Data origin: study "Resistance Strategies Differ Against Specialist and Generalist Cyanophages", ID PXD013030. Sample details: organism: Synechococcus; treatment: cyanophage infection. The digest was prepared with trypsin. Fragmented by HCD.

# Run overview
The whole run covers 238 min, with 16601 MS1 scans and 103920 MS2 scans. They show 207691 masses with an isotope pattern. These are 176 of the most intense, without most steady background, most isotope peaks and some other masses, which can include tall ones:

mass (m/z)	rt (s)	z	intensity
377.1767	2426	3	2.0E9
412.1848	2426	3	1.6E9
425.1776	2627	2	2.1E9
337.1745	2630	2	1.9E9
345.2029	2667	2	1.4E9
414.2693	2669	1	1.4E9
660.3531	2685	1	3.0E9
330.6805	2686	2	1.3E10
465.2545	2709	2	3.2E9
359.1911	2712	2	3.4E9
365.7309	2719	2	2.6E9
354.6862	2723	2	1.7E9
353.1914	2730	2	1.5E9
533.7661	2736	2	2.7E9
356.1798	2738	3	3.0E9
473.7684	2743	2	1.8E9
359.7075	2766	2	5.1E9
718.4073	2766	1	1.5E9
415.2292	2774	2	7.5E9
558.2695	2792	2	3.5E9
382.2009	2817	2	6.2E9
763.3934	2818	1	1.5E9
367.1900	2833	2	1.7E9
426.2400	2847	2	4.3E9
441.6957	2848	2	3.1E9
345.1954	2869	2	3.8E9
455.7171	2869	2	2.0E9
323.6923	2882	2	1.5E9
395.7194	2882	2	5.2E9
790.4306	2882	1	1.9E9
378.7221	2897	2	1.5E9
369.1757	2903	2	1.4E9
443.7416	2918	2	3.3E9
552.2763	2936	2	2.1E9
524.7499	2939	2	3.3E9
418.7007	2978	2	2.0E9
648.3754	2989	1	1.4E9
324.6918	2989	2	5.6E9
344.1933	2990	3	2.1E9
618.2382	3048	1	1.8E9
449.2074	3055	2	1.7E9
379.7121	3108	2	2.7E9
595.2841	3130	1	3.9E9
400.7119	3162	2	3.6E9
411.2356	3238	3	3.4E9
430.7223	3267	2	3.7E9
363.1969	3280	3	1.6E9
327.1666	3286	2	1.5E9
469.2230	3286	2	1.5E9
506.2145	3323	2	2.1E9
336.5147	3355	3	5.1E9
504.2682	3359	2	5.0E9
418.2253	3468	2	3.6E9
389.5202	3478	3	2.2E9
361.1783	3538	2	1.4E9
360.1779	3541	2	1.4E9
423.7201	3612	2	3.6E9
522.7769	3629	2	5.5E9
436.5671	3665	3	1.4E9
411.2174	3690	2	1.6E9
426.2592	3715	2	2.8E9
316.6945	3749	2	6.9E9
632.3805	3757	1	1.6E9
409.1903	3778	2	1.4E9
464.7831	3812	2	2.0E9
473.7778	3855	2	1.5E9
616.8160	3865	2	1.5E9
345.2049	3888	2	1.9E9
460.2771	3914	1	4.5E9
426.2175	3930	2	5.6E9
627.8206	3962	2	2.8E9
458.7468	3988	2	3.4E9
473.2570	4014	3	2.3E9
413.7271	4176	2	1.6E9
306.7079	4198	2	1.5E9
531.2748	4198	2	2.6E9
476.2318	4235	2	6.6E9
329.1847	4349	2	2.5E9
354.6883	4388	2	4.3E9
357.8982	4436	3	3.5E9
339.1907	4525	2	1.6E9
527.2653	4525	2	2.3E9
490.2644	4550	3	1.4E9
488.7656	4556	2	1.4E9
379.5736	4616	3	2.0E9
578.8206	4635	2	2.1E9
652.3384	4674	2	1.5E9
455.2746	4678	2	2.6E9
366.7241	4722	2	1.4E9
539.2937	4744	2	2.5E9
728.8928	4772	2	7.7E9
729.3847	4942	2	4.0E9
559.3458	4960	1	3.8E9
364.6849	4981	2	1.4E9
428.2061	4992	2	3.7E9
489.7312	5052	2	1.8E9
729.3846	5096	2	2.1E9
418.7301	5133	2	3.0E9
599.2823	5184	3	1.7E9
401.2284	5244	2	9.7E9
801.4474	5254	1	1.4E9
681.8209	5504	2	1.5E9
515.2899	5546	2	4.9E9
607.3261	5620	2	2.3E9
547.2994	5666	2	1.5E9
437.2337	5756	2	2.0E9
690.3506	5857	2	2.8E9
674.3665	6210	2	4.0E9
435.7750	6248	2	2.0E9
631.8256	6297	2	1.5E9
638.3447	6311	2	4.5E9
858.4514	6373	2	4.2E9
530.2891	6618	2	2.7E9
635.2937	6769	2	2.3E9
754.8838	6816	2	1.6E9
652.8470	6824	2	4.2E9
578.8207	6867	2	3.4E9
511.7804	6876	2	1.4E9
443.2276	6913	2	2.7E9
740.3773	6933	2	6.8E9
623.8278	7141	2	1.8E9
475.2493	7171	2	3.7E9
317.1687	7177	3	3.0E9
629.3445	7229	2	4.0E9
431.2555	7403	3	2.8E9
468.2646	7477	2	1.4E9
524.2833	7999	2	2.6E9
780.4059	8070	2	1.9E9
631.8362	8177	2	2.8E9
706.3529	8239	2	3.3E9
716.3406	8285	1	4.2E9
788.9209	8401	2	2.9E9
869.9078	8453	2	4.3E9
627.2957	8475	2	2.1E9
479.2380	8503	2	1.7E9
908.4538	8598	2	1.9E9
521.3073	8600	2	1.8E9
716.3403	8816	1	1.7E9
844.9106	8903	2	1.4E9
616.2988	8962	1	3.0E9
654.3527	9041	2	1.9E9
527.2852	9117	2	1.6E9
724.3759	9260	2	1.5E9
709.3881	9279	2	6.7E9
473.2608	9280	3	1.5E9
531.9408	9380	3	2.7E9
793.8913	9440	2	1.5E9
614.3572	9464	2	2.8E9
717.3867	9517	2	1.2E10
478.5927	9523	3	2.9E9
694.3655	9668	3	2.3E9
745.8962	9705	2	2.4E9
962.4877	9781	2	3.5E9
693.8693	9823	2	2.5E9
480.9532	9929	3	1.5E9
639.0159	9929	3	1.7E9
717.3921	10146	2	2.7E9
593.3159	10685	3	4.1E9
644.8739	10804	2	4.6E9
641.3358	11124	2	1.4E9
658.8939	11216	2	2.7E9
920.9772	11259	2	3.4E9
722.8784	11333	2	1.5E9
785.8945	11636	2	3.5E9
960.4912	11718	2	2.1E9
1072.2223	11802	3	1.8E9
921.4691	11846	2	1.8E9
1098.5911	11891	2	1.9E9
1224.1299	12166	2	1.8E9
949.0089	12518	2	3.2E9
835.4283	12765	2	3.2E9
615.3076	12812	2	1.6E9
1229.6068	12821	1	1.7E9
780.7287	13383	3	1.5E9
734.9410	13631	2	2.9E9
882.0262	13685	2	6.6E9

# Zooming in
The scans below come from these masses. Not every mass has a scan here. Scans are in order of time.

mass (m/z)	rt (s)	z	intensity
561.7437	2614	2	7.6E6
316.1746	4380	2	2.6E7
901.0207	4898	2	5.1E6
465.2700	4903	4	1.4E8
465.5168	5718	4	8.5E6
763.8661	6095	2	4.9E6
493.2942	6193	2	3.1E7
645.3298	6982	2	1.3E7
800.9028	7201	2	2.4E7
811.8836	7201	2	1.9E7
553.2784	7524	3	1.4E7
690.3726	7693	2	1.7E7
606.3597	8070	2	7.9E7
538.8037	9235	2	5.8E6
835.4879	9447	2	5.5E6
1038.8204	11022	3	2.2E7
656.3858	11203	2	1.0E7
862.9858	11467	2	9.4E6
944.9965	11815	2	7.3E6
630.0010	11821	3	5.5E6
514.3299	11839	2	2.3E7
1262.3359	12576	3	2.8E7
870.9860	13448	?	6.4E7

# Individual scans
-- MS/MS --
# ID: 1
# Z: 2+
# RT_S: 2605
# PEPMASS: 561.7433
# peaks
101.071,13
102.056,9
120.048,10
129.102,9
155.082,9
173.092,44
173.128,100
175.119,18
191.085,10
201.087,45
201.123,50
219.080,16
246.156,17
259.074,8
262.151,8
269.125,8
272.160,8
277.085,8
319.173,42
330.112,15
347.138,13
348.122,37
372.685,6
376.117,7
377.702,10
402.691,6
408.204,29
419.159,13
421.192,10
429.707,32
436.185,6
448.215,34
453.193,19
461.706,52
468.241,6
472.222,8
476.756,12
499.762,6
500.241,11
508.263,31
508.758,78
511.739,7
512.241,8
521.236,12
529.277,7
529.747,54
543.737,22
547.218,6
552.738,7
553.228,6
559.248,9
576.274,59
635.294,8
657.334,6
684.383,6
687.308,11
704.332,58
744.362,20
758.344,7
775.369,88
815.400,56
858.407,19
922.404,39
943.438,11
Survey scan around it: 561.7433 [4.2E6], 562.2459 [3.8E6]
First choice: AEM[Oxidation]AQQEGSR (fairly high, 90%)
Assigned peaks:
m/z 775.369: y7+
m/z 576.274: y5+
m/z 704.332: y6+
m/z 529.747: prec-CH4SO++
m/z 461.706: y8++
m/z 201.087: b2+
m/z 173.092: a2+
m/z 319.173: y3+
m/z 922.404: y8+
m/z 348.122: b3+
m/z 448.215: y4+
m/z 429.707: y8-CH4SO++
m/z 858.407: y8-CH4SO+
m/z 453.193: y8-NH3++
m/z 175.119: y1+
m/z 219.080: internal M[Oxidation]A
m/z 330.112: b3-H2O+
m/z 419.159: b4+
m/z 347.138: internal M[Oxidation]AQ
m/z 101.071: immonium Q
m/z 687.308: y6-NH3+
m/z 191.085: internal M[Oxidation]A-CO
m/z 102.056: immonium E
m/z 559.248: y5-NH3+
m/z 259.074: internal EM[Oxidation]-H2O
m/z 262.151: y2+
m/z 277.085: internal EM[Oxidation]
m/z 552.738: prec-H2O++
m/z 758.344: y7-NH3+
m/z 547.218: b5+
m/z 553.228: prec-NH3++

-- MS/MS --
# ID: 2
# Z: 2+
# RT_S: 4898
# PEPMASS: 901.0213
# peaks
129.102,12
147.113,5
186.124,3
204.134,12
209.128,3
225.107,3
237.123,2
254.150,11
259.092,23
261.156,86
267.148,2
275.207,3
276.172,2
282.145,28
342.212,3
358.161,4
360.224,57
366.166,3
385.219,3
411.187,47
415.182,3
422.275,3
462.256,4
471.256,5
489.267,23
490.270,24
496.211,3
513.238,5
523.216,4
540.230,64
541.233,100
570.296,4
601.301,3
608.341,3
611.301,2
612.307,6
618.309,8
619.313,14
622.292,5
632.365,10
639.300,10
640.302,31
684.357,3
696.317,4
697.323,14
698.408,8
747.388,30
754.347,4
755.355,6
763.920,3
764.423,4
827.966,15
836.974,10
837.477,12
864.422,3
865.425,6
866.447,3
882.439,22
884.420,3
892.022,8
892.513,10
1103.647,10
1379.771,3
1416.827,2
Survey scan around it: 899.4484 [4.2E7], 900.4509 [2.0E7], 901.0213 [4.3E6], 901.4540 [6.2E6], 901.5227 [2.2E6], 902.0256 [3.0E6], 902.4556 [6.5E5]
First choice: KGQAGQKPALTIGEFKK (fairly high, 90%)
Assigned peaks:
m/z 827.966: b16++
m/z 837.477: y16++ M+1
m/z 129.102: y1-H2O+
m/z 892.513: prec-NH3++
m/z 1103.647: y10+
m/z 836.974: y16++
m/z 892.022: prec-H2O++
m/z 147.113: y1+
m/z 570.296: b6+
m/z 764.423: b15++ M+1
m/z 608.341: y5+
m/z 763.920: b15++
m/z 275.207: y2+
m/z 385.219: b4+
m/z 422.275: y3+
m/z 186.124: b2+
m/z 1379.771: b14+
m/z 1416.827: y13+

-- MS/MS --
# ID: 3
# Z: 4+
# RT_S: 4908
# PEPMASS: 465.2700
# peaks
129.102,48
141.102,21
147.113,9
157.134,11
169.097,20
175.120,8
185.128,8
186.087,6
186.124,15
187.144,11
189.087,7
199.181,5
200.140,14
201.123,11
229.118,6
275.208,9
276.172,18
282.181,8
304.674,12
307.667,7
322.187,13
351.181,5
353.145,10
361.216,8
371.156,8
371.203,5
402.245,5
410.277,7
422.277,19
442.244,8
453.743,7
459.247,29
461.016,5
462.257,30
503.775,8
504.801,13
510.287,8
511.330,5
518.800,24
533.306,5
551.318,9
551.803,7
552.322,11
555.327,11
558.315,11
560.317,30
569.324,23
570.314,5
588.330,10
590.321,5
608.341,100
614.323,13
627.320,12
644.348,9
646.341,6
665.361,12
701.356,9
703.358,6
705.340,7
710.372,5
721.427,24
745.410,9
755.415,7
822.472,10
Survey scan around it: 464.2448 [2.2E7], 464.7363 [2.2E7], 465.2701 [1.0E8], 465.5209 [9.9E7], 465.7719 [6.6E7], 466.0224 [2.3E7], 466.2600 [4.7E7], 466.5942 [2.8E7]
First choice: [Carbamidomethyl]-KGQAGQKPALTIGEFKK (low, 50%); else K[Carbamidomethyl]GQAGQKPALTIGEFKK (very low, 25%); else other (very low, 25%)
These differ only in where the modification sits.
Assigned peaks, taking the likeliest candidate:
m/z 608.341: y5+
m/z 129.102: y1-H2O+
m/z 462.257: b9++
m/z 560.317: b11-H2O++
m/z 518.800: b10++
m/z 721.427: y6+
m/z 569.324: b11++
m/z 141.102: internal PA-CO
m/z 169.097: internal PA
m/z 422.277: y3+
m/z 276.172: internal FK
m/z 186.124: b1+
m/z 627.320: b6+
m/z 304.674: y5++
m/z 558.315: y16+++
m/z 552.322: y10++
m/z 157.134: internal AL-CO
m/z 822.472: y7+
m/z 551.318: y4+
m/z 275.208: y2+
m/z 147.113: y1+
m/z 510.287: b10-NH3++
m/z 282.181: internal PAL
m/z 361.216: y6++
m/z 442.244: b4+
m/z 185.128: internal AL
m/z 410.277: internal KPAL
m/z 755.415: b7+
m/z 453.743: b9-NH3++
m/z 186.087: internal GQ
m/z 461.016: prec-NH3++++
m/z 371.203: b3+
m/z 533.306: y4-H2O+

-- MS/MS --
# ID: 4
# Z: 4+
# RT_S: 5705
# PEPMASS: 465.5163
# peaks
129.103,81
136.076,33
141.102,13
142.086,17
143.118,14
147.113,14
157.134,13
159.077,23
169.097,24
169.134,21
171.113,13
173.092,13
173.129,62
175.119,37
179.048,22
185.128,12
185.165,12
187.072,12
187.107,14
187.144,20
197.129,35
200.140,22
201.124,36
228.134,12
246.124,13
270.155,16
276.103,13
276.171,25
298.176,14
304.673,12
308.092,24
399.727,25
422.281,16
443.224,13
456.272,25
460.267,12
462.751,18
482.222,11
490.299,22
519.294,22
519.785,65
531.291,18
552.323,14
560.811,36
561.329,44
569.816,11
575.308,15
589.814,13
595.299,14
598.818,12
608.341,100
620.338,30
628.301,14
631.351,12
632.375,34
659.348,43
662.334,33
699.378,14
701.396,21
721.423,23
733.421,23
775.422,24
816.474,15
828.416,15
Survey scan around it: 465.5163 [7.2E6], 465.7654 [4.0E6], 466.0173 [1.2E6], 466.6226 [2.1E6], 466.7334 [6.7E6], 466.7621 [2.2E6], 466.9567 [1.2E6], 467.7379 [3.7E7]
Relative to scan 2, the neutral mass is about 58.01 Da heavier. The peaks in common include that scan's y1+, y3+ and y5+. Moved by the same mass: that scan's b4+ to 443.224, b6+ to 628.301.
First choice: K[Carboxymethyl]GQAGQKPALTIGEFKK (medium, 70%); else other (very low, 30%)
Assigned peaks:
m/z 608.341: y5+
m/z 129.103: y1-H2O+
m/z 560.811: b11-H2O++
m/z 721.423: y6+
m/z 519.294: b10++
m/z 462.751: b9++
m/z 422.281: y3+
m/z 628.301: b6+
m/z 147.113: y1+
m/z 552.323: y10++
m/z 443.224: b4+
m/z 304.673: y5++
m/z 569.816: b11++

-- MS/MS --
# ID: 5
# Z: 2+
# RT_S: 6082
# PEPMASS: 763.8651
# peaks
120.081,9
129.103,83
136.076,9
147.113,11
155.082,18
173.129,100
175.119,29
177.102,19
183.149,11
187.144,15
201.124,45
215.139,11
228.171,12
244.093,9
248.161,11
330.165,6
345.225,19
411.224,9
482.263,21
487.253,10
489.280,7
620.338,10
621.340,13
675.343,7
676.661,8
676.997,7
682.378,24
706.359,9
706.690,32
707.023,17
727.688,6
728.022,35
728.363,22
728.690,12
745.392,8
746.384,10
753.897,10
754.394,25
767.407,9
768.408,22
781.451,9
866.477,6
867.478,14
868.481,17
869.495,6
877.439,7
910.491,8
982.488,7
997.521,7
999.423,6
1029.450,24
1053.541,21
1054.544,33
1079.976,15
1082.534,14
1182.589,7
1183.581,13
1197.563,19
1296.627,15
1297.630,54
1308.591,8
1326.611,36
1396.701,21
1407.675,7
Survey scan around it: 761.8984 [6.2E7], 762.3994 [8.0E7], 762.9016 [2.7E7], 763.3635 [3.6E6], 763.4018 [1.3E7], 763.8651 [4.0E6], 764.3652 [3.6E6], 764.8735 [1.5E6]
First choice: TVEDGDEVTVAYTK (high, 99%)
Assigned peaks:
m/z 173.129: a2+
m/z 129.103: y1-H2O+
m/z 201.124: b2+
m/z 1326.611: y12+
m/z 682.378: y6+
m/z 482.263: y4+
m/z 1197.563: y11+
m/z 1082.534: y10+
m/z 248.161: y2+
m/z 147.113: y1+
m/z 781.451: y7+
m/z 136.076: immonium Y
m/z 411.224: y3+
m/z 910.491: y8+
m/z 1308.591: y12-H2O+
m/z 1407.675: y13-H2O+
m/z 330.165: b3+

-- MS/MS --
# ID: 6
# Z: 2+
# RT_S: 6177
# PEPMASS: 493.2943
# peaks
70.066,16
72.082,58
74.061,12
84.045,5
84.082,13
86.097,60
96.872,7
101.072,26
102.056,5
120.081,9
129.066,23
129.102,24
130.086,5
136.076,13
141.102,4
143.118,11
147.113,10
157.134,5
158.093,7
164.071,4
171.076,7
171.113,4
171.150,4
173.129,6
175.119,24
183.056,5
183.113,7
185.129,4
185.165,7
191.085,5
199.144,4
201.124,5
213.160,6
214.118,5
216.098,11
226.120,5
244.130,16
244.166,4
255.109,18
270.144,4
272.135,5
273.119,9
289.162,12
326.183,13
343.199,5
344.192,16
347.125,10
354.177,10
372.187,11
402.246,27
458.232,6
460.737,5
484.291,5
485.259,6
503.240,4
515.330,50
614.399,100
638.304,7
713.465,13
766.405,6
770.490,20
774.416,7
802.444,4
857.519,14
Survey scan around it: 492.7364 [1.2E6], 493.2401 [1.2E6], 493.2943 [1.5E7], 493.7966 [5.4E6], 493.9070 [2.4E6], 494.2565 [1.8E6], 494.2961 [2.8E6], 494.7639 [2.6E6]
First choice: GASGVVLLNR (high, 99%)
Assigned peaks:
m/z 614.399: y5+
m/z 86.097: immonium L/I
m/z 72.082: immonium V
m/z 515.330: y4+
m/z 402.246: y3+
m/z 101.072: a2+
m/z 175.119: y1+
m/z 129.066: b2+
m/z 770.490: y7+
m/z 255.109: b4-H2O+
m/z 344.192: a5+
m/z 244.130: internal SGV
m/z 857.519: y8+
m/z 713.465: y6+
m/z 289.162: y2+
m/z 372.187: b5+
m/z 216.098: b3+
m/z 354.177: b5-H2O+
m/z 273.119: b4+
m/z 185.165: internal VL-CO
m/z 158.093: y1-NH3+
m/z 213.160: internal VL
m/z 226.120: internal SGV-H2O
m/z 484.291: prec-H2O++
m/z 343.199: internal SGVV
m/z 272.135: y2-NH3+
m/z 171.150: internal VV-CO
m/z 199.144: internal VV

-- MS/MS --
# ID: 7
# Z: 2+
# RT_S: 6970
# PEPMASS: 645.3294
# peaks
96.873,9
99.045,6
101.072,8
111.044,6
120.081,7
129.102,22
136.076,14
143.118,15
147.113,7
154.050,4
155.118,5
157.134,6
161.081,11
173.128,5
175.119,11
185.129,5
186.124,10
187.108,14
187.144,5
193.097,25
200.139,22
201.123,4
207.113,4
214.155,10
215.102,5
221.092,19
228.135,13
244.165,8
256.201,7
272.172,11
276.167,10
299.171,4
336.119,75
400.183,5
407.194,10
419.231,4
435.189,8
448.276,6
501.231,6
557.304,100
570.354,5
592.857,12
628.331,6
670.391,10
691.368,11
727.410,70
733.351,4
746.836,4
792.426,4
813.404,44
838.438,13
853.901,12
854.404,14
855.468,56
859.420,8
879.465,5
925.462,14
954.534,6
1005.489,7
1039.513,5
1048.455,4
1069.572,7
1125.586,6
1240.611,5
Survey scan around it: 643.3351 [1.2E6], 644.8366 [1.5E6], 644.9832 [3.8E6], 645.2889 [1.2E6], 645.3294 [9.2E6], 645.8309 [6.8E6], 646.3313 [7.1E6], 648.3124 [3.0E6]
First choice: GYDVQGLPSTPR (high, 99%)
Assigned peaks:
m/z 557.304: y5+
m/z 336.119: b3+
m/z 727.410: y7+
m/z 855.468: y8+
m/z 193.097: a2+
m/z 200.139: internal VQ-CO
m/z 221.092: b2+
m/z 136.076: immonium Y
m/z 187.108: internal DV-CO
m/z 228.135: internal VQ
m/z 838.438: y8-NH3+
m/z 272.172: y2+
m/z 175.119: y1+
m/z 407.194: a4+
m/z 670.391: y6+
m/z 101.072: immonium Q
m/z 435.189: b4+
m/z 1069.572: y10+
m/z 954.534: y9+
m/z 215.102: internal DV
m/z 400.183: internal DVQG
m/z 299.171: internal QGL
m/z 733.351: b7+
m/z 419.231: y8-H2O++

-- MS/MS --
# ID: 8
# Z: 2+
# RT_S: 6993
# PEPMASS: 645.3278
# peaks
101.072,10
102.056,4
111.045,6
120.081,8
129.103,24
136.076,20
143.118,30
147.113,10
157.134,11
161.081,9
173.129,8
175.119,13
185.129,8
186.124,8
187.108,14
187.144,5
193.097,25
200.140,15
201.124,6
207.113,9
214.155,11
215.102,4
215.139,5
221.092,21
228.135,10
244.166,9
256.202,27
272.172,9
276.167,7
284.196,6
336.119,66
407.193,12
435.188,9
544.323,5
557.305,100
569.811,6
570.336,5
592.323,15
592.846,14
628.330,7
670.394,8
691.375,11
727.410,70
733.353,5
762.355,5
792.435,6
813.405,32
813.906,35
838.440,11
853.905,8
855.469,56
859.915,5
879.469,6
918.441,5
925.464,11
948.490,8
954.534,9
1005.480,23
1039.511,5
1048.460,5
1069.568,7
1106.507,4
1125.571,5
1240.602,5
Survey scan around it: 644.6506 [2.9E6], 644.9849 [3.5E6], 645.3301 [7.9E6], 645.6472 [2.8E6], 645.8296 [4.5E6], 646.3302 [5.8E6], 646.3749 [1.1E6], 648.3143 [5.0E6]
The same precursor as scan 7 and at about the same time. Recurring here: scan 7's y1+, y2+, y5+, y6+, y7+, y8+, y9+ and y10+.
First choice: GYDVQGLPSTPR (high, 99%)
Assigned peaks:
m/z 557.305: y5+
m/z 727.410: y7+
m/z 336.119: b3+
m/z 855.469: y8+
m/z 193.097: a2+
m/z 221.092: b2+
m/z 136.076: immonium Y
m/z 200.140: internal VQ-CO
m/z 187.108: internal DV-CO
m/z 175.119: y1+
m/z 407.193: a4+
m/z 838.440: y8-NH3+
m/z 228.135: internal VQ
m/z 101.072: immonium Q
m/z 272.172: y2+
m/z 435.188: b4+
m/z 954.534: y9+
m/z 670.394: y6+
m/z 1069.568: y10+
m/z 733.353: b7+
m/z 215.102: internal DV

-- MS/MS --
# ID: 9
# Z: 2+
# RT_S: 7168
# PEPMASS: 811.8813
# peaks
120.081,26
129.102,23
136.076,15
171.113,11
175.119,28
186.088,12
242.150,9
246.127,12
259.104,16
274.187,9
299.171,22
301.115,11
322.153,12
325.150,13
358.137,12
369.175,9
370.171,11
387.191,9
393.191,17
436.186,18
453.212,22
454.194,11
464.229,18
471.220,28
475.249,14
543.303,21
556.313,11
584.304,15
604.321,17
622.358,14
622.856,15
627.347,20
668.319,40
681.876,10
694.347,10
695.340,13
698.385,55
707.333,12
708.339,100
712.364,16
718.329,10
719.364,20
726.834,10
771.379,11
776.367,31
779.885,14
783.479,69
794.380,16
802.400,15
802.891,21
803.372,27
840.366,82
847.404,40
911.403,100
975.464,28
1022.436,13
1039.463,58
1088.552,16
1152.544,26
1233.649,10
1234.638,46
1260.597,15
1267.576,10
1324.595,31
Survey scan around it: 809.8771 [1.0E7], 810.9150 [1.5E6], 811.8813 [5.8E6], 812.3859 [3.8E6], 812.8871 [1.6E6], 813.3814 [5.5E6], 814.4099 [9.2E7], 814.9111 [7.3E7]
First choice: LGQGDLQAGDGFAAM[Oxidation]R (high, 99%)
Assigned peaks:
m/z 911.403: y9+
m/z 840.366: y8+
m/z 1039.463: y10+
m/z 847.404: y9-CH4SO+
m/z 668.319: y6+
m/z 1324.595: y13+
m/z 776.367: y8-CH4SO+
m/z 175.119: y1+
m/z 471.220: b5+
m/z 975.464: y10-CH4SO+
m/z 803.372: prec-NH3++
m/z 120.081: immonium F
m/z 1152.544: y11+
m/z 453.212: b5-H2O+
m/z 299.171: b3+
m/z 464.229: y4+
m/z 604.321: y6-CH4SO+
m/z 393.191: y3+
m/z 1088.552: y11-CH4SO+
m/z 712.364: b7+
m/z 1260.597: y13-CH4SO+
m/z 584.304: b6+
m/z 779.885: prec-CH4SO++
m/z 1022.436: y10-NH3+
m/z 695.340: b7-NH3+
m/z 358.137: internal GQGD
m/z 186.088: internal GQ
m/z 322.153: y2+
m/z 454.194: b5-NH3+
m/z 301.115: internal QGD
m/z 171.113: b2+
m/z 556.313: a6+
m/z 726.834: y14++
m/z 1267.576: y12+
m/z 694.347: b7-H2O+
m/z 242.150: internal LQ

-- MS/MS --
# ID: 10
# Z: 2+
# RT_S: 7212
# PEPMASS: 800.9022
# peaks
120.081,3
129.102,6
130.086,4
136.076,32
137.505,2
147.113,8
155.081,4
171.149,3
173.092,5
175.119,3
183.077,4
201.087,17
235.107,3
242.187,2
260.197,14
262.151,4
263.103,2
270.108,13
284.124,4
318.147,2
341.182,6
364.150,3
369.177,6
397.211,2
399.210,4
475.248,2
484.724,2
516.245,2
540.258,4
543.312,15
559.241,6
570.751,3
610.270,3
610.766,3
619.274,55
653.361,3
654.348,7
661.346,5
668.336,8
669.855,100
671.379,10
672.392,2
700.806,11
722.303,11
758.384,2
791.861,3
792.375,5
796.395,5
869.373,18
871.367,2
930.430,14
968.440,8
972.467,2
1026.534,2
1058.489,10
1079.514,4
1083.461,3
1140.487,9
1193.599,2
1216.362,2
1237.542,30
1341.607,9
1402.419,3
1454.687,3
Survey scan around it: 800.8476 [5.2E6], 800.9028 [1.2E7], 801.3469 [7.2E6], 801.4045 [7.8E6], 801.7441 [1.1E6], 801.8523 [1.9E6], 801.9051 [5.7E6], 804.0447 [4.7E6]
First choice: FDPLREGDQPGELK (high, 99%)
Assigned peaks:
m/z 669.855: y12++
m/z 543.312: y5+
m/z 930.430: b8+
m/z 260.197: y2+
m/z 1058.489: b9+
m/z 671.379: y6+
m/z 1341.607: b12+
m/z 147.113: y1+
m/z 668.336: internal PLREGD
m/z 654.348: y6-NH3+
m/z 129.102: y1-H2O+
m/z 661.346: y12-NH3++
m/z 284.124: internal PGE
m/z 130.086: y1-NH3+
m/z 155.081: internal PG
m/z 1454.687: b13+
m/z 653.361: y6-H2O+
m/z 120.081: immonium F
m/z 235.107: a2+
m/z 263.103: b2+
m/z 242.187: y2-H2O+
m/z 397.211: internal PGEL
m/z 972.467: y9+
m/z 758.384: b6+
Looks chimeric with: EAYPGDVFYC[Carbamidomethyl]HSR/2 at m/z 800.85, with y1+ 175.119, b2+ 201.087, y2+ 262.151, b3+ 364.150, y3+ 399.210, y4+ 559.241, y5+ 722.303, y6+ 869.373, y7+ 968.440, y8+ 1083.461, y9+ 1140.487, y10+ 1237.542

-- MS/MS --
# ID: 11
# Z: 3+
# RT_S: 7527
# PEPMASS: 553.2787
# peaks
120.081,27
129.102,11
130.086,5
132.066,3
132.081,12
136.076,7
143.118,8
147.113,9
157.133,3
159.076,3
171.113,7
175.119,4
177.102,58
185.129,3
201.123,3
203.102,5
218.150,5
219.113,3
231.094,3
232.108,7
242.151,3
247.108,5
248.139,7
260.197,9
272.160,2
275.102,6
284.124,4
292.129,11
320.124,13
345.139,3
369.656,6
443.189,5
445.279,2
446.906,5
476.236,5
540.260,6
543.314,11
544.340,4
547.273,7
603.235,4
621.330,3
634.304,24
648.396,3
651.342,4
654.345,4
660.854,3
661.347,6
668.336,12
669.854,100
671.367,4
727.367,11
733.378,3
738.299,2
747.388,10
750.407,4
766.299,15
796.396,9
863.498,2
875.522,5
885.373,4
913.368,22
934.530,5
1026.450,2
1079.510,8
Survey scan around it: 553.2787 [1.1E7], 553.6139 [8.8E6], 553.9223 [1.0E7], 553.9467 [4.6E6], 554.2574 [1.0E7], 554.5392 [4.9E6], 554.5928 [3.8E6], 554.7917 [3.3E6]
Compared with scan 10, the neutral mass is about 57.02 Da heavier. Recurring here: scan 10's y1+, y2+, y5+, y6+ and y12++. Shifted by that mass: scan 10's b2+ to 320.124.
First choice: [Carbamidomethyl]-FDPLREGDQPGELK (fairly high, 85%); else other (very low, 15%)
Assigned peaks:
m/z 669.854: y12++
m/z 177.102: a1+
m/z 120.081: immonium F
m/z 320.124: b2+
m/z 668.336: internal PLREGD
m/z 129.102: y1-H2O+
m/z 543.314: y5+
m/z 292.129: a2+
m/z 727.367: y13++
m/z 147.113: y1+
m/z 260.197: y2+
m/z 547.273: prec-H2O+++
m/z 661.347: y12-NH3++
m/z 446.906: y12+++
m/z 130.086: y1-NH3+
m/z 671.367: y6+
m/z 654.345: y6-NH3+
m/z 284.124: internal PGE
m/z 621.330: y11++
m/z 660.854: y12-H2O++
m/z 272.160: y5++

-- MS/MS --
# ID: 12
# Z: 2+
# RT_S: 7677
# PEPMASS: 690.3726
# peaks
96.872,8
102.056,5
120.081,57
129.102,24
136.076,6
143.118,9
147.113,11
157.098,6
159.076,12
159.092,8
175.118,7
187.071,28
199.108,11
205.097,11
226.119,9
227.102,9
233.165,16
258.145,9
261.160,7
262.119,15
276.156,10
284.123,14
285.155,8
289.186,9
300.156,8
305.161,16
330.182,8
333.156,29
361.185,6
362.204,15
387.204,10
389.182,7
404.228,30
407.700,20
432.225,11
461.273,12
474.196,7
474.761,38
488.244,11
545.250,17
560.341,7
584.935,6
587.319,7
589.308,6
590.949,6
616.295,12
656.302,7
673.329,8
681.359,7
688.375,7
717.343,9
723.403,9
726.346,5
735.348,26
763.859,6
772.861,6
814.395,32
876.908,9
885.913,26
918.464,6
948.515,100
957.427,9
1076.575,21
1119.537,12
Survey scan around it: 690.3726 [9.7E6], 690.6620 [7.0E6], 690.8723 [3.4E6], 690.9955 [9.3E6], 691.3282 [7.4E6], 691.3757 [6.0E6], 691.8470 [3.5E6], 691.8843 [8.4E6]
First choice: VGFGAPQYVVSQK (high, 99%)
Assigned peaks:
m/z 948.515: y8+
m/z 120.081: immonium F
m/z 474.761: y8++
m/z 404.228: a5+
m/z 333.156: internal GFGA
m/z 129.102: a2+
m/z 1076.575: y10+
m/z 362.204: y3+
m/z 262.119: internal GFG
m/z 461.273: y4+
m/z 147.113: y1+
m/z 432.225: b5+
m/z 723.403: y6+
m/z 226.119: internal GAP
m/z 258.145: y2-NH3+
m/z 389.182: internal PQY
m/z 587.319: internal PQYVV
m/z 560.341: y5+
m/z 681.359: prec-H2O++
m/z 361.185: b4+
m/z 157.098: b2+
m/z 136.076: immonium Y

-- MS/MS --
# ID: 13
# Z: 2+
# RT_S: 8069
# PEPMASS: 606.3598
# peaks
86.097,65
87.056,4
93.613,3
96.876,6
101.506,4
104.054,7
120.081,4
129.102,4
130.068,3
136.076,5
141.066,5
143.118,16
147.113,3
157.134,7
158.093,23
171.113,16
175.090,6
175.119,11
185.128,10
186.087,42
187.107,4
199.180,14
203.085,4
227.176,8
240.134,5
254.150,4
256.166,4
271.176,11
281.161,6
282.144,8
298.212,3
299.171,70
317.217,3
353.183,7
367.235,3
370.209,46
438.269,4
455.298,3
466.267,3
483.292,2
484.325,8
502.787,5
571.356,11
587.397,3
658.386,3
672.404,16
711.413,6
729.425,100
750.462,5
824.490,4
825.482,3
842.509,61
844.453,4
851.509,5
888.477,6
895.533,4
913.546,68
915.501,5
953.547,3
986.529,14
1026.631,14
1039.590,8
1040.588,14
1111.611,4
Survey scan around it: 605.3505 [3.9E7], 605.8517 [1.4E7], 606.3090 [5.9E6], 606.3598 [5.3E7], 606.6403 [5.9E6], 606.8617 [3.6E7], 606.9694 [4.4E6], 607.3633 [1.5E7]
First choice: NALALGTSPIVR (high, 98%)
Assigned peaks:
m/z 729.425: y7+
m/z 299.171: b3+
m/z 913.546: y9+
m/z 86.097: immonium L/I
m/z 842.509: y8+
m/z 370.209: b4+
m/z 186.087: b2+
m/z 158.093: a2+
m/z 143.118: internal LG-CO
m/z 672.404: y6+
m/z 171.113: internal LG
m/z 1026.631: y10+
m/z 271.176: a3+
m/z 571.356: y5+
m/z 175.119: y1+
m/z 185.128: internal AL
m/z 484.325: y4+
m/z 282.144: b3-NH3+
m/z 157.134: internal AL-CO
m/z 353.183: b4-NH3+
m/z 281.161: b3-H2O+
m/z 711.413: y7-H2O+
m/z 895.533: y9-H2O+
m/z 256.166: internal ALA
m/z 87.056: a1+
m/z 298.212: internal LAL
m/z 825.482: y8-NH3+
m/z 455.298: a5+
m/z 466.267: b5-NH3+
m/z 483.292: b5+

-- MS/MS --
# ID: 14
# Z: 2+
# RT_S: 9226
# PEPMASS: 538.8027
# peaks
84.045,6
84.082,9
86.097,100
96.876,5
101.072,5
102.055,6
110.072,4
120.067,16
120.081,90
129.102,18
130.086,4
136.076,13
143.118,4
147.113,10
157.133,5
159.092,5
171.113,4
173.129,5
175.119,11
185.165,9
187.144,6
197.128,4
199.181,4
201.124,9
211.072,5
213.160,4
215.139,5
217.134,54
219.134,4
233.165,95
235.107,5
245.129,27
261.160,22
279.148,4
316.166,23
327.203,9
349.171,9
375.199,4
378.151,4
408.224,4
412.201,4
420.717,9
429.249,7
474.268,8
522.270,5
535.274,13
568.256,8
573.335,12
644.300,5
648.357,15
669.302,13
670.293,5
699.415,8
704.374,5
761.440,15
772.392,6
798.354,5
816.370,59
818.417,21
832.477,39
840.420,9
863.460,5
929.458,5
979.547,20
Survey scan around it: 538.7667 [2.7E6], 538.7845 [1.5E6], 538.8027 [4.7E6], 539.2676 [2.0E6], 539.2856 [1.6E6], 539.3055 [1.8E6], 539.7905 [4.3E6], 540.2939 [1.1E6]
First choice: PFALLSVSDK (high, 99%)
Assigned peaks:
m/z 86.097: immonium L/I
m/z 120.081: immonium F
m/z 217.134: a2+
m/z 832.477: y8+
m/z 245.129: b2+
m/z 316.166: b3+
m/z 979.547: y9+
m/z 129.102: y1-H2O+
m/z 761.440: y7+
m/z 648.357: y6+
m/z 535.274: y5+
m/z 147.113: y1+
m/z 201.124: internal LS
m/z 349.171: y3+
m/z 84.082: immonium K-NH3
m/z 429.249: b4+
m/z 173.129: internal LS-CO
m/z 130.086: y1-NH3+

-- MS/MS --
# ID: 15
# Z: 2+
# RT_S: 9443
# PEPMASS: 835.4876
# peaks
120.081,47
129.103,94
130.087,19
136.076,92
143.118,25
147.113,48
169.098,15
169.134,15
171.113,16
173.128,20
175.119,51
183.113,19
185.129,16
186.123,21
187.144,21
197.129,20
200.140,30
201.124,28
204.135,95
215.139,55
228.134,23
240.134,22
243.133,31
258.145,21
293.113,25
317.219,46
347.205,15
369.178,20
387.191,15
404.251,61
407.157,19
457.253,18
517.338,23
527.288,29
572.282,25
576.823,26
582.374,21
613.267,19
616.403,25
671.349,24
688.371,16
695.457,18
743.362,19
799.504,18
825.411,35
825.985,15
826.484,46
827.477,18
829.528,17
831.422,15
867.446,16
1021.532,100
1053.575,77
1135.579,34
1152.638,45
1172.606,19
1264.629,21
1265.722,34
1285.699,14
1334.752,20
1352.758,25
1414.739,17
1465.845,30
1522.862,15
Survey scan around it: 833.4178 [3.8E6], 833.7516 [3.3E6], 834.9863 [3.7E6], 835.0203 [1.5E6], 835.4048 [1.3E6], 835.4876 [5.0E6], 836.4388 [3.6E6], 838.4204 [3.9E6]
First choice: RVQVVLNEDVLSLGK as its M+1 isotope (high, 99%)
Assigned peaks:
m/z 204.135: y2+
m/z 129.103: y1-H2O+
m/z 1053.575: b9+
m/z 404.251: y4+
m/z 147.113: y1+
m/z 826.484: prec-H2O++ M+1
m/z 317.219: y3+
m/z 1152.638: b10+
m/z 1265.722: b11+
m/z 1465.845: b13+
m/z 527.288: b9++
m/z 576.823: b10++
m/z 616.403: y6+
m/z 1352.758: b12+
m/z 517.338: y5+
m/z 240.134: internal SLG-H2O
m/z 582.374: b5+
m/z 258.145: internal SLG
m/z 186.123: y2-H2O+
m/z 1334.752: b12-H2O+
m/z 130.087: y1-NH3+
m/z 695.457: b6+
m/z 1522.862: b14+
m/z 825.985: prec-H2O++

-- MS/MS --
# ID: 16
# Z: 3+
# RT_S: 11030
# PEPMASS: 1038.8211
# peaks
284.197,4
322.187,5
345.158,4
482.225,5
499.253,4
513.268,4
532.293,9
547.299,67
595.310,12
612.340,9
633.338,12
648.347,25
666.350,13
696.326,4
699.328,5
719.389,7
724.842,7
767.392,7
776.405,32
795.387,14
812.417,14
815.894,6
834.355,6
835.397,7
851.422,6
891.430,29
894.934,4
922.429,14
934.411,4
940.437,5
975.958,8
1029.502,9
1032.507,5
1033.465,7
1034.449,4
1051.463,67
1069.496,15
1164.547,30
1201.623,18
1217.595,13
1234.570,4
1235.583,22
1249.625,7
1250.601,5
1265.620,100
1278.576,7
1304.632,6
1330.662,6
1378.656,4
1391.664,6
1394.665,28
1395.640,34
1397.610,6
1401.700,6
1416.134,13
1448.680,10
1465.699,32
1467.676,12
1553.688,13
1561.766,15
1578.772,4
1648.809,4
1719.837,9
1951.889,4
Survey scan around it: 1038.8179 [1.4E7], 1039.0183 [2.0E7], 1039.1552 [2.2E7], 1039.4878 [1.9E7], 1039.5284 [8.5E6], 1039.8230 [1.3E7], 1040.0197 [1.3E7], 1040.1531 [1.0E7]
First choice: LGLPSEDRYWSSGISAC[Carbamidomethyl]AIC[Carbamidomethyl]DGATPQFR (high, 99%)
Assigned peaks:
m/z 1051.463: y9+
m/z 547.299: y4+
m/z 776.405: y7+
m/z 1164.547: y10+
m/z 891.430: y8+
m/z 648.347: y5+
m/z 1235.583: y11+
m/z 1561.766: b14+
m/z 1416.134: y25++
m/z 1553.688: y14+
m/z 1217.595: b10+
m/z 1448.680: b13+
m/z 1719.837: b16+
m/z 975.958: b18++
m/z 724.842: b13++
m/z 719.389: y6+
m/z 1304.632: b11+
m/z 815.894: b15-H2O++
m/z 1391.664: b12+
m/z 851.422: b8-NH3+
m/z 322.187: y2+
m/z 1032.507: b19++
m/z 940.437: b17++
m/z 1648.809: b15+
m/z 696.326: b12++
m/z 284.197: b3+
m/z 345.158: internal C[Carbamidomethyl]AI

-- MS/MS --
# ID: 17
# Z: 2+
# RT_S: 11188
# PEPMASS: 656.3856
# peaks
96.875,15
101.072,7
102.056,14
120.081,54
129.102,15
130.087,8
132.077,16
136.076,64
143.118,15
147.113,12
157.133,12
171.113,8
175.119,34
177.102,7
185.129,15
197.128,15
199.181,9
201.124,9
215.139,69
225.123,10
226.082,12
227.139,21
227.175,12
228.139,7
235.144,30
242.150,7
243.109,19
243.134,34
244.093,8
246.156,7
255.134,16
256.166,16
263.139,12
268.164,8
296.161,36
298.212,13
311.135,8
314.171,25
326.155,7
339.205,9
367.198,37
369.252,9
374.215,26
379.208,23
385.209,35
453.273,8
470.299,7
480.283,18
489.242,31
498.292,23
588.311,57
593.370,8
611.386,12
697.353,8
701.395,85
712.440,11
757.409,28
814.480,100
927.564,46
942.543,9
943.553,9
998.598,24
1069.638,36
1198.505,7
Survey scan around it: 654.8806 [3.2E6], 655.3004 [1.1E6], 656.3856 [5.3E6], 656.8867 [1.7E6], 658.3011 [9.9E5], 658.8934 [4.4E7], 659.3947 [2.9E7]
First choice: EIAALLLVDQAR (high, 99%)
Assigned peaks:
m/z 814.480: y7+
m/z 701.395: y6+
m/z 215.139: a2+
m/z 588.311: y5+
m/z 927.564: y8+
m/z 367.198: b4-H2O+
m/z 296.161: b3-H2O+
m/z 1069.638: y10+
m/z 385.209: b4+
m/z 175.119: y1+
m/z 243.134: b2+
m/z 489.242: y4+
m/z 374.215: y3+
m/z 314.171: b3+
m/z 998.598: y9+
m/z 498.292: b5+
m/z 480.283: b5-H2O+
m/z 256.166: internal IAA
m/z 185.129: internal IA
m/z 102.056: a1+
m/z 298.212: internal ALL
m/z 157.133: internal IA-CO
m/z 227.175: internal LL
m/z 225.123: b2-H2O+
m/z 199.181: internal LL-CO
m/z 369.252: internal IAAL
m/z 244.093: internal DQ
m/z 593.370: b6-H2O+
m/z 246.156: y2+
m/z 101.072: immonium Q
m/z 470.299: a5+

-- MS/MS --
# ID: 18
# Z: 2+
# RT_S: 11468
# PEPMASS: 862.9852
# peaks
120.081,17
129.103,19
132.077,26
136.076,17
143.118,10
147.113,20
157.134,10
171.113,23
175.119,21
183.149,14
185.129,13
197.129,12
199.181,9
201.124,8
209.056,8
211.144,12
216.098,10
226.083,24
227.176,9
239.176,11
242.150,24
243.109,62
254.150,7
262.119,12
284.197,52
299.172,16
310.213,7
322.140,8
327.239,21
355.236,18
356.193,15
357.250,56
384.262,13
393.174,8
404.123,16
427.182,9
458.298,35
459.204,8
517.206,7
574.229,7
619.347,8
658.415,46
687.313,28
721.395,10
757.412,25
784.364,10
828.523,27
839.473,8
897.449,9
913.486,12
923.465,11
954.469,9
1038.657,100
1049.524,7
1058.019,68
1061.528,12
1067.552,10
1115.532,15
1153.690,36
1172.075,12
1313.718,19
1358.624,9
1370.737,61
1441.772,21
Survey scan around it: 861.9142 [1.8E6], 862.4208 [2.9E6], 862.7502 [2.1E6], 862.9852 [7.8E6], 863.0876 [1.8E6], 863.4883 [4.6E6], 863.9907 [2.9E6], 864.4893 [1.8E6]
First choice: IGLAGC[Carbamidomethyl]DPLGITVTPIK (high, 99%)
Assigned peaks:
m/z 1038.657: y10+
m/z 1370.737: y13+
m/z 357.250: y3+
m/z 284.197: b3+
m/z 658.415: y6+
m/z 1153.690: y11+
m/z 458.298: y4+
m/z 687.313: b7+
m/z 828.523: y8+
m/z 242.150: internal GLA
m/z 171.113: b2+
m/z 1441.772: y14+
m/z 327.239: a4+
m/z 147.113: y1+
m/z 1313.718: y12+
m/z 129.103: y1-H2O+
m/z 355.236: b4+
m/z 299.172: internal GLAG
m/z 404.123: internal AGC[Carbamidomethyl]D
m/z 183.149: internal PL-CO
m/z 185.129: internal LA
m/z 211.144: internal PL
m/z 143.118: a2+
m/z 1067.552: b11+
m/z 784.364: b8+
m/z 721.395: y14++
m/z 157.134: internal LA-CO
m/z 897.449: b9+
m/z 954.469: b10+
m/z 201.124: internal TV

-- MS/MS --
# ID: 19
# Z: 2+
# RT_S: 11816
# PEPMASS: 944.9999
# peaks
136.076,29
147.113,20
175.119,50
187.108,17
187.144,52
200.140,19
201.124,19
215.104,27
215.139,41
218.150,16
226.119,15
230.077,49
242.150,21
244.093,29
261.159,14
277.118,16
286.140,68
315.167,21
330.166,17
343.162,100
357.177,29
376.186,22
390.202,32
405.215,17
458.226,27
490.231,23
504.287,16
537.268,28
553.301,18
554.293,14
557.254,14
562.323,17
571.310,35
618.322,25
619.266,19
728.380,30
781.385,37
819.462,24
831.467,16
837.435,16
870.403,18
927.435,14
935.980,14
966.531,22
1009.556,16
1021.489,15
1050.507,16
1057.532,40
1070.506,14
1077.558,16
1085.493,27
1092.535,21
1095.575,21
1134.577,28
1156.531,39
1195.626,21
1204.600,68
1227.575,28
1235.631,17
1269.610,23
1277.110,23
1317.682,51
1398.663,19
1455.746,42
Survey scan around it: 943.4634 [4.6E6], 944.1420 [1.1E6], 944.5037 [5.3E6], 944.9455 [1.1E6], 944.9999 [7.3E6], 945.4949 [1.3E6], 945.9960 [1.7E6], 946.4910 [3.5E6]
First choice: TLDQLLFLYYNKNDK as its M+1 isotope (high, 99%)
Assigned peaks:
m/z 1204.600: y9+
m/z 187.144: a2+
m/z 1317.682: y10+
m/z 215.139: b2+
m/z 1057.532: y8+
m/z 781.385: y6+
m/z 571.310: b5+
m/z 357.177: internal LDQ
m/z 136.076: immonium Y
m/z 458.226: b4+
m/z 618.322: y5+
m/z 376.186: y3+
m/z 147.113: y1+
m/z 553.301: b5-H2O+
m/z 330.166: b3+
m/z 831.467: b7+
m/z 837.435: y13++
m/z 935.980: prec-NH3++

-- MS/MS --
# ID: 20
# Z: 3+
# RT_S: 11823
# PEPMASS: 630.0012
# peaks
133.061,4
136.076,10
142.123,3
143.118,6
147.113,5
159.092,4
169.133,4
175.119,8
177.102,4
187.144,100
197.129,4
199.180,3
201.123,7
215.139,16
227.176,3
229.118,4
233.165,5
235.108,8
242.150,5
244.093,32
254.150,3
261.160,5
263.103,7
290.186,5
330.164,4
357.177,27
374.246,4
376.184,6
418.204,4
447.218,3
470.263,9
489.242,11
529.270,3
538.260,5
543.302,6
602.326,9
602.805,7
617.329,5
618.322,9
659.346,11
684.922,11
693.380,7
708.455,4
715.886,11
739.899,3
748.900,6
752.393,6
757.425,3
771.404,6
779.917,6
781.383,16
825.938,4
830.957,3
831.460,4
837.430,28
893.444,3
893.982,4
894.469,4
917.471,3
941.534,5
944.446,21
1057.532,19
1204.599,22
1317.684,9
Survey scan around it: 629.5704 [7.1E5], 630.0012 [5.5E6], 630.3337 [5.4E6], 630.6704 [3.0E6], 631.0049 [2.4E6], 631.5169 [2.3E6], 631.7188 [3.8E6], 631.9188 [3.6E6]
First choice: TLDQLLFLYYNKNDK (high, 99%)
Assigned peaks:
m/z 187.144: a2+
m/z 244.093: internal DQ
m/z 837.430: y13++
m/z 357.177: internal LDQ
m/z 1204.599: y9+
m/z 944.446: y7+
m/z 1057.532: y8+
m/z 215.139: b2+
m/z 781.383: y6+
m/z 715.886: y11++
m/z 659.346: y10++
m/z 136.076: immonium Y
m/z 1317.684: y10+
m/z 618.322: y5+
m/z 470.263: internal LDQL
m/z 602.805: y9++
m/z 201.123: internal LD-CO
m/z 376.184: y3+
m/z 771.404: y12-NH3++
m/z 779.917: y12++
m/z 261.160: internal LF
m/z 233.165: internal LF-CO
m/z 147.113: y1+
m/z 242.150: internal QL
m/z 330.164: b3+
m/z 831.460: b7+
m/z 229.118: internal LD
m/z 374.246: internal LLF
m/z 197.129: b2-H2O+
m/z 227.176: internal LL
m/z 199.180: internal LL-CO
m/z 529.270: y8++

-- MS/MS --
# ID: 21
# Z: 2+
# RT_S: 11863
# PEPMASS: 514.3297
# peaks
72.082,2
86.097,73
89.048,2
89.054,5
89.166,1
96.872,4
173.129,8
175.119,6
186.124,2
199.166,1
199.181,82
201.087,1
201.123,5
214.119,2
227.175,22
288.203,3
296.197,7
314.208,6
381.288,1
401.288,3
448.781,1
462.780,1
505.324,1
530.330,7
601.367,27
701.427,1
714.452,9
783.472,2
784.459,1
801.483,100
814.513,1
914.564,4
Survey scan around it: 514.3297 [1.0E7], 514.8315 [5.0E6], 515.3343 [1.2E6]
First choice: LISIAELIR (high, 99%)
Assigned peaks:
m/z 801.483: y7+
m/z 199.181: a2+
m/z 86.097: immonium L/I
m/z 601.367: y5+
m/z 227.175: b2+
m/z 714.452: y6+
m/z 173.129: internal IS-CO
m/z 296.197: b3-H2O+
m/z 530.330: y4+
m/z 314.208: b3+
m/z 175.119: y1+
m/z 201.123: internal IS
m/z 914.564: y8+
m/z 401.288: y3+
m/z 288.203: y2+
m/z 783.472: y7-H2O+
m/z 201.087: internal AE
m/z 505.324: prec-H2O++
m/z 784.459: y7-NH3+
m/z 448.781: y8-H2O++

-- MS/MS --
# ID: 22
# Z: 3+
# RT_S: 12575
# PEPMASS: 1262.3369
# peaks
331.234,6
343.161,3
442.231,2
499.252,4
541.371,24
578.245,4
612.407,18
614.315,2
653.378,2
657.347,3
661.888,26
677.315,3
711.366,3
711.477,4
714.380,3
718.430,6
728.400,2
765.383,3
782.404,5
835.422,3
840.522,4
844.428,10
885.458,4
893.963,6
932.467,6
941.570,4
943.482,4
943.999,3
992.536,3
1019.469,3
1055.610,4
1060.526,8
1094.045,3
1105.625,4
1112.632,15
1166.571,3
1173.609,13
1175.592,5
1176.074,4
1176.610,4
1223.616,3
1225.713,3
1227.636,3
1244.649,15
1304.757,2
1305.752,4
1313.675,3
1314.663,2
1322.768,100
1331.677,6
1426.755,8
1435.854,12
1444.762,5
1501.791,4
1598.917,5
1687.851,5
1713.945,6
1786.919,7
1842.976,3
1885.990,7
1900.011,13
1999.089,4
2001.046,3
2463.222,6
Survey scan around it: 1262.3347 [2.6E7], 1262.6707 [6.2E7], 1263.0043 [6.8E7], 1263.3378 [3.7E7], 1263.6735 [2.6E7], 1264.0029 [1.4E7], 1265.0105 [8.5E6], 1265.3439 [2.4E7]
First choice: TSNTITK[Carbamidomethyl]EQLASLGGEVVGEDYLPLGNTEVAPIIAK (very low, 35%); else TSNTITKE[Carbamidomethyl]QLASLGGEVVGEDYLPLGNTEVAPIIAK (very low, 35%); else other (very low, 30%)
These differ only in where the modification sits.
Assigned peaks, taking the likeliest candidate:
m/z 1322.768: y13+
m/z 661.888: y13++
m/z 541.371: y5+
m/z 612.407: y6+
m/z 1244.649: b11+
m/z 1112.632: y11+
m/z 1900.011: y18+
m/z 1173.609: b10+
m/z 1435.854: y14+
m/z 844.428: b16++
m/z 1060.526: b9+
m/z 1426.755: b13-H2O+
m/z 1885.990: b18+
m/z 1786.919: b17+
m/z 893.963: b17++
m/z 2463.222: b23+
m/z 1713.945: y16+
m/z 932.467: b8+
m/z 331.234: y3+
m/z 1331.677: b12+
m/z 718.430: y14++
m/z 1444.762: b13+
m/z 1687.851: b16+
m/z 1598.917: y15+
m/z 1999.089: y19+
m/z 1055.610: y10+
m/z 941.570: y9+
m/z 711.477: y7+
m/z 1305.752: y13-NH3+
m/z 840.522: y8+
m/z 1501.791: b14+
m/z 885.458: b17-NH3++
m/z 499.252: b5-H2O+
m/z 1094.045: b21++
m/z 1225.713: y12+
m/z 835.422: b16-H2O++
m/z 343.161: internal GGEV
m/z 1166.571: b22-H2O++
m/z 714.380: b13-NH3++
m/z 1842.976: y17+
m/z 1313.675: b12-H2O+
m/z 1314.663: b12-NH3+
m/z 1304.757: y13-H2O+
m/z 614.315: b11-NH3++
m/z 653.378: y13-NH3++
m/z 442.231: internal EQLA

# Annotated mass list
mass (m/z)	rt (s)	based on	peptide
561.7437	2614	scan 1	AEM[Oxidation]AQQEGSR
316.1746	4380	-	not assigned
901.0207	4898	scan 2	KGQAGQKPALTIGEFKK
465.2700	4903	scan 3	[Carbamidomethyl]-KGQAGQKPALTIGEFKK (only a guess)
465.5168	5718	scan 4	K[Carboxymethyl]GQAGQKPALTIGEFKK (uncertain)
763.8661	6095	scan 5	TVEDGDEVTVAYTK
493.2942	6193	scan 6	GASGVVLLNR
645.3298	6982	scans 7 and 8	GYDVQGLPSTPR
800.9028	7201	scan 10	FDPLREGDQPGELK
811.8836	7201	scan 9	LGQGDLQAGDGFAAM[Oxidation]R
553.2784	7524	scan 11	[Carbamidomethyl]-FDPLREGDQPGELK
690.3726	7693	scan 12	VGFGAPQYVVSQK
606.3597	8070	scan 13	NALALGTSPIVR
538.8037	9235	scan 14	PFALLSVSDK
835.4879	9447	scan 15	RVQVVLNEDVLSLGK as its M+1 isotope
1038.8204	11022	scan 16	LGLPSEDRYWSSGISAC[Carbamidomethyl]AIC[Carbamidomethyl]DGATPQFR
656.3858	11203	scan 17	EIAALLLVDQAR
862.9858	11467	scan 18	IGLAGC[Carbamidomethyl]DPLGITVTPIK
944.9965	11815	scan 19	TLDQLLFLYYNKNDK as its M+1 isotope
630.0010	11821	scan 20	TLDQLLFLYYNKNDK
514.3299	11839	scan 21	LISIAELIR
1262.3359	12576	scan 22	TSNTITK[Carbamidomethyl]EQLASLGGEVVGEDYLPLGNTEVAPIIAK (only a guess)
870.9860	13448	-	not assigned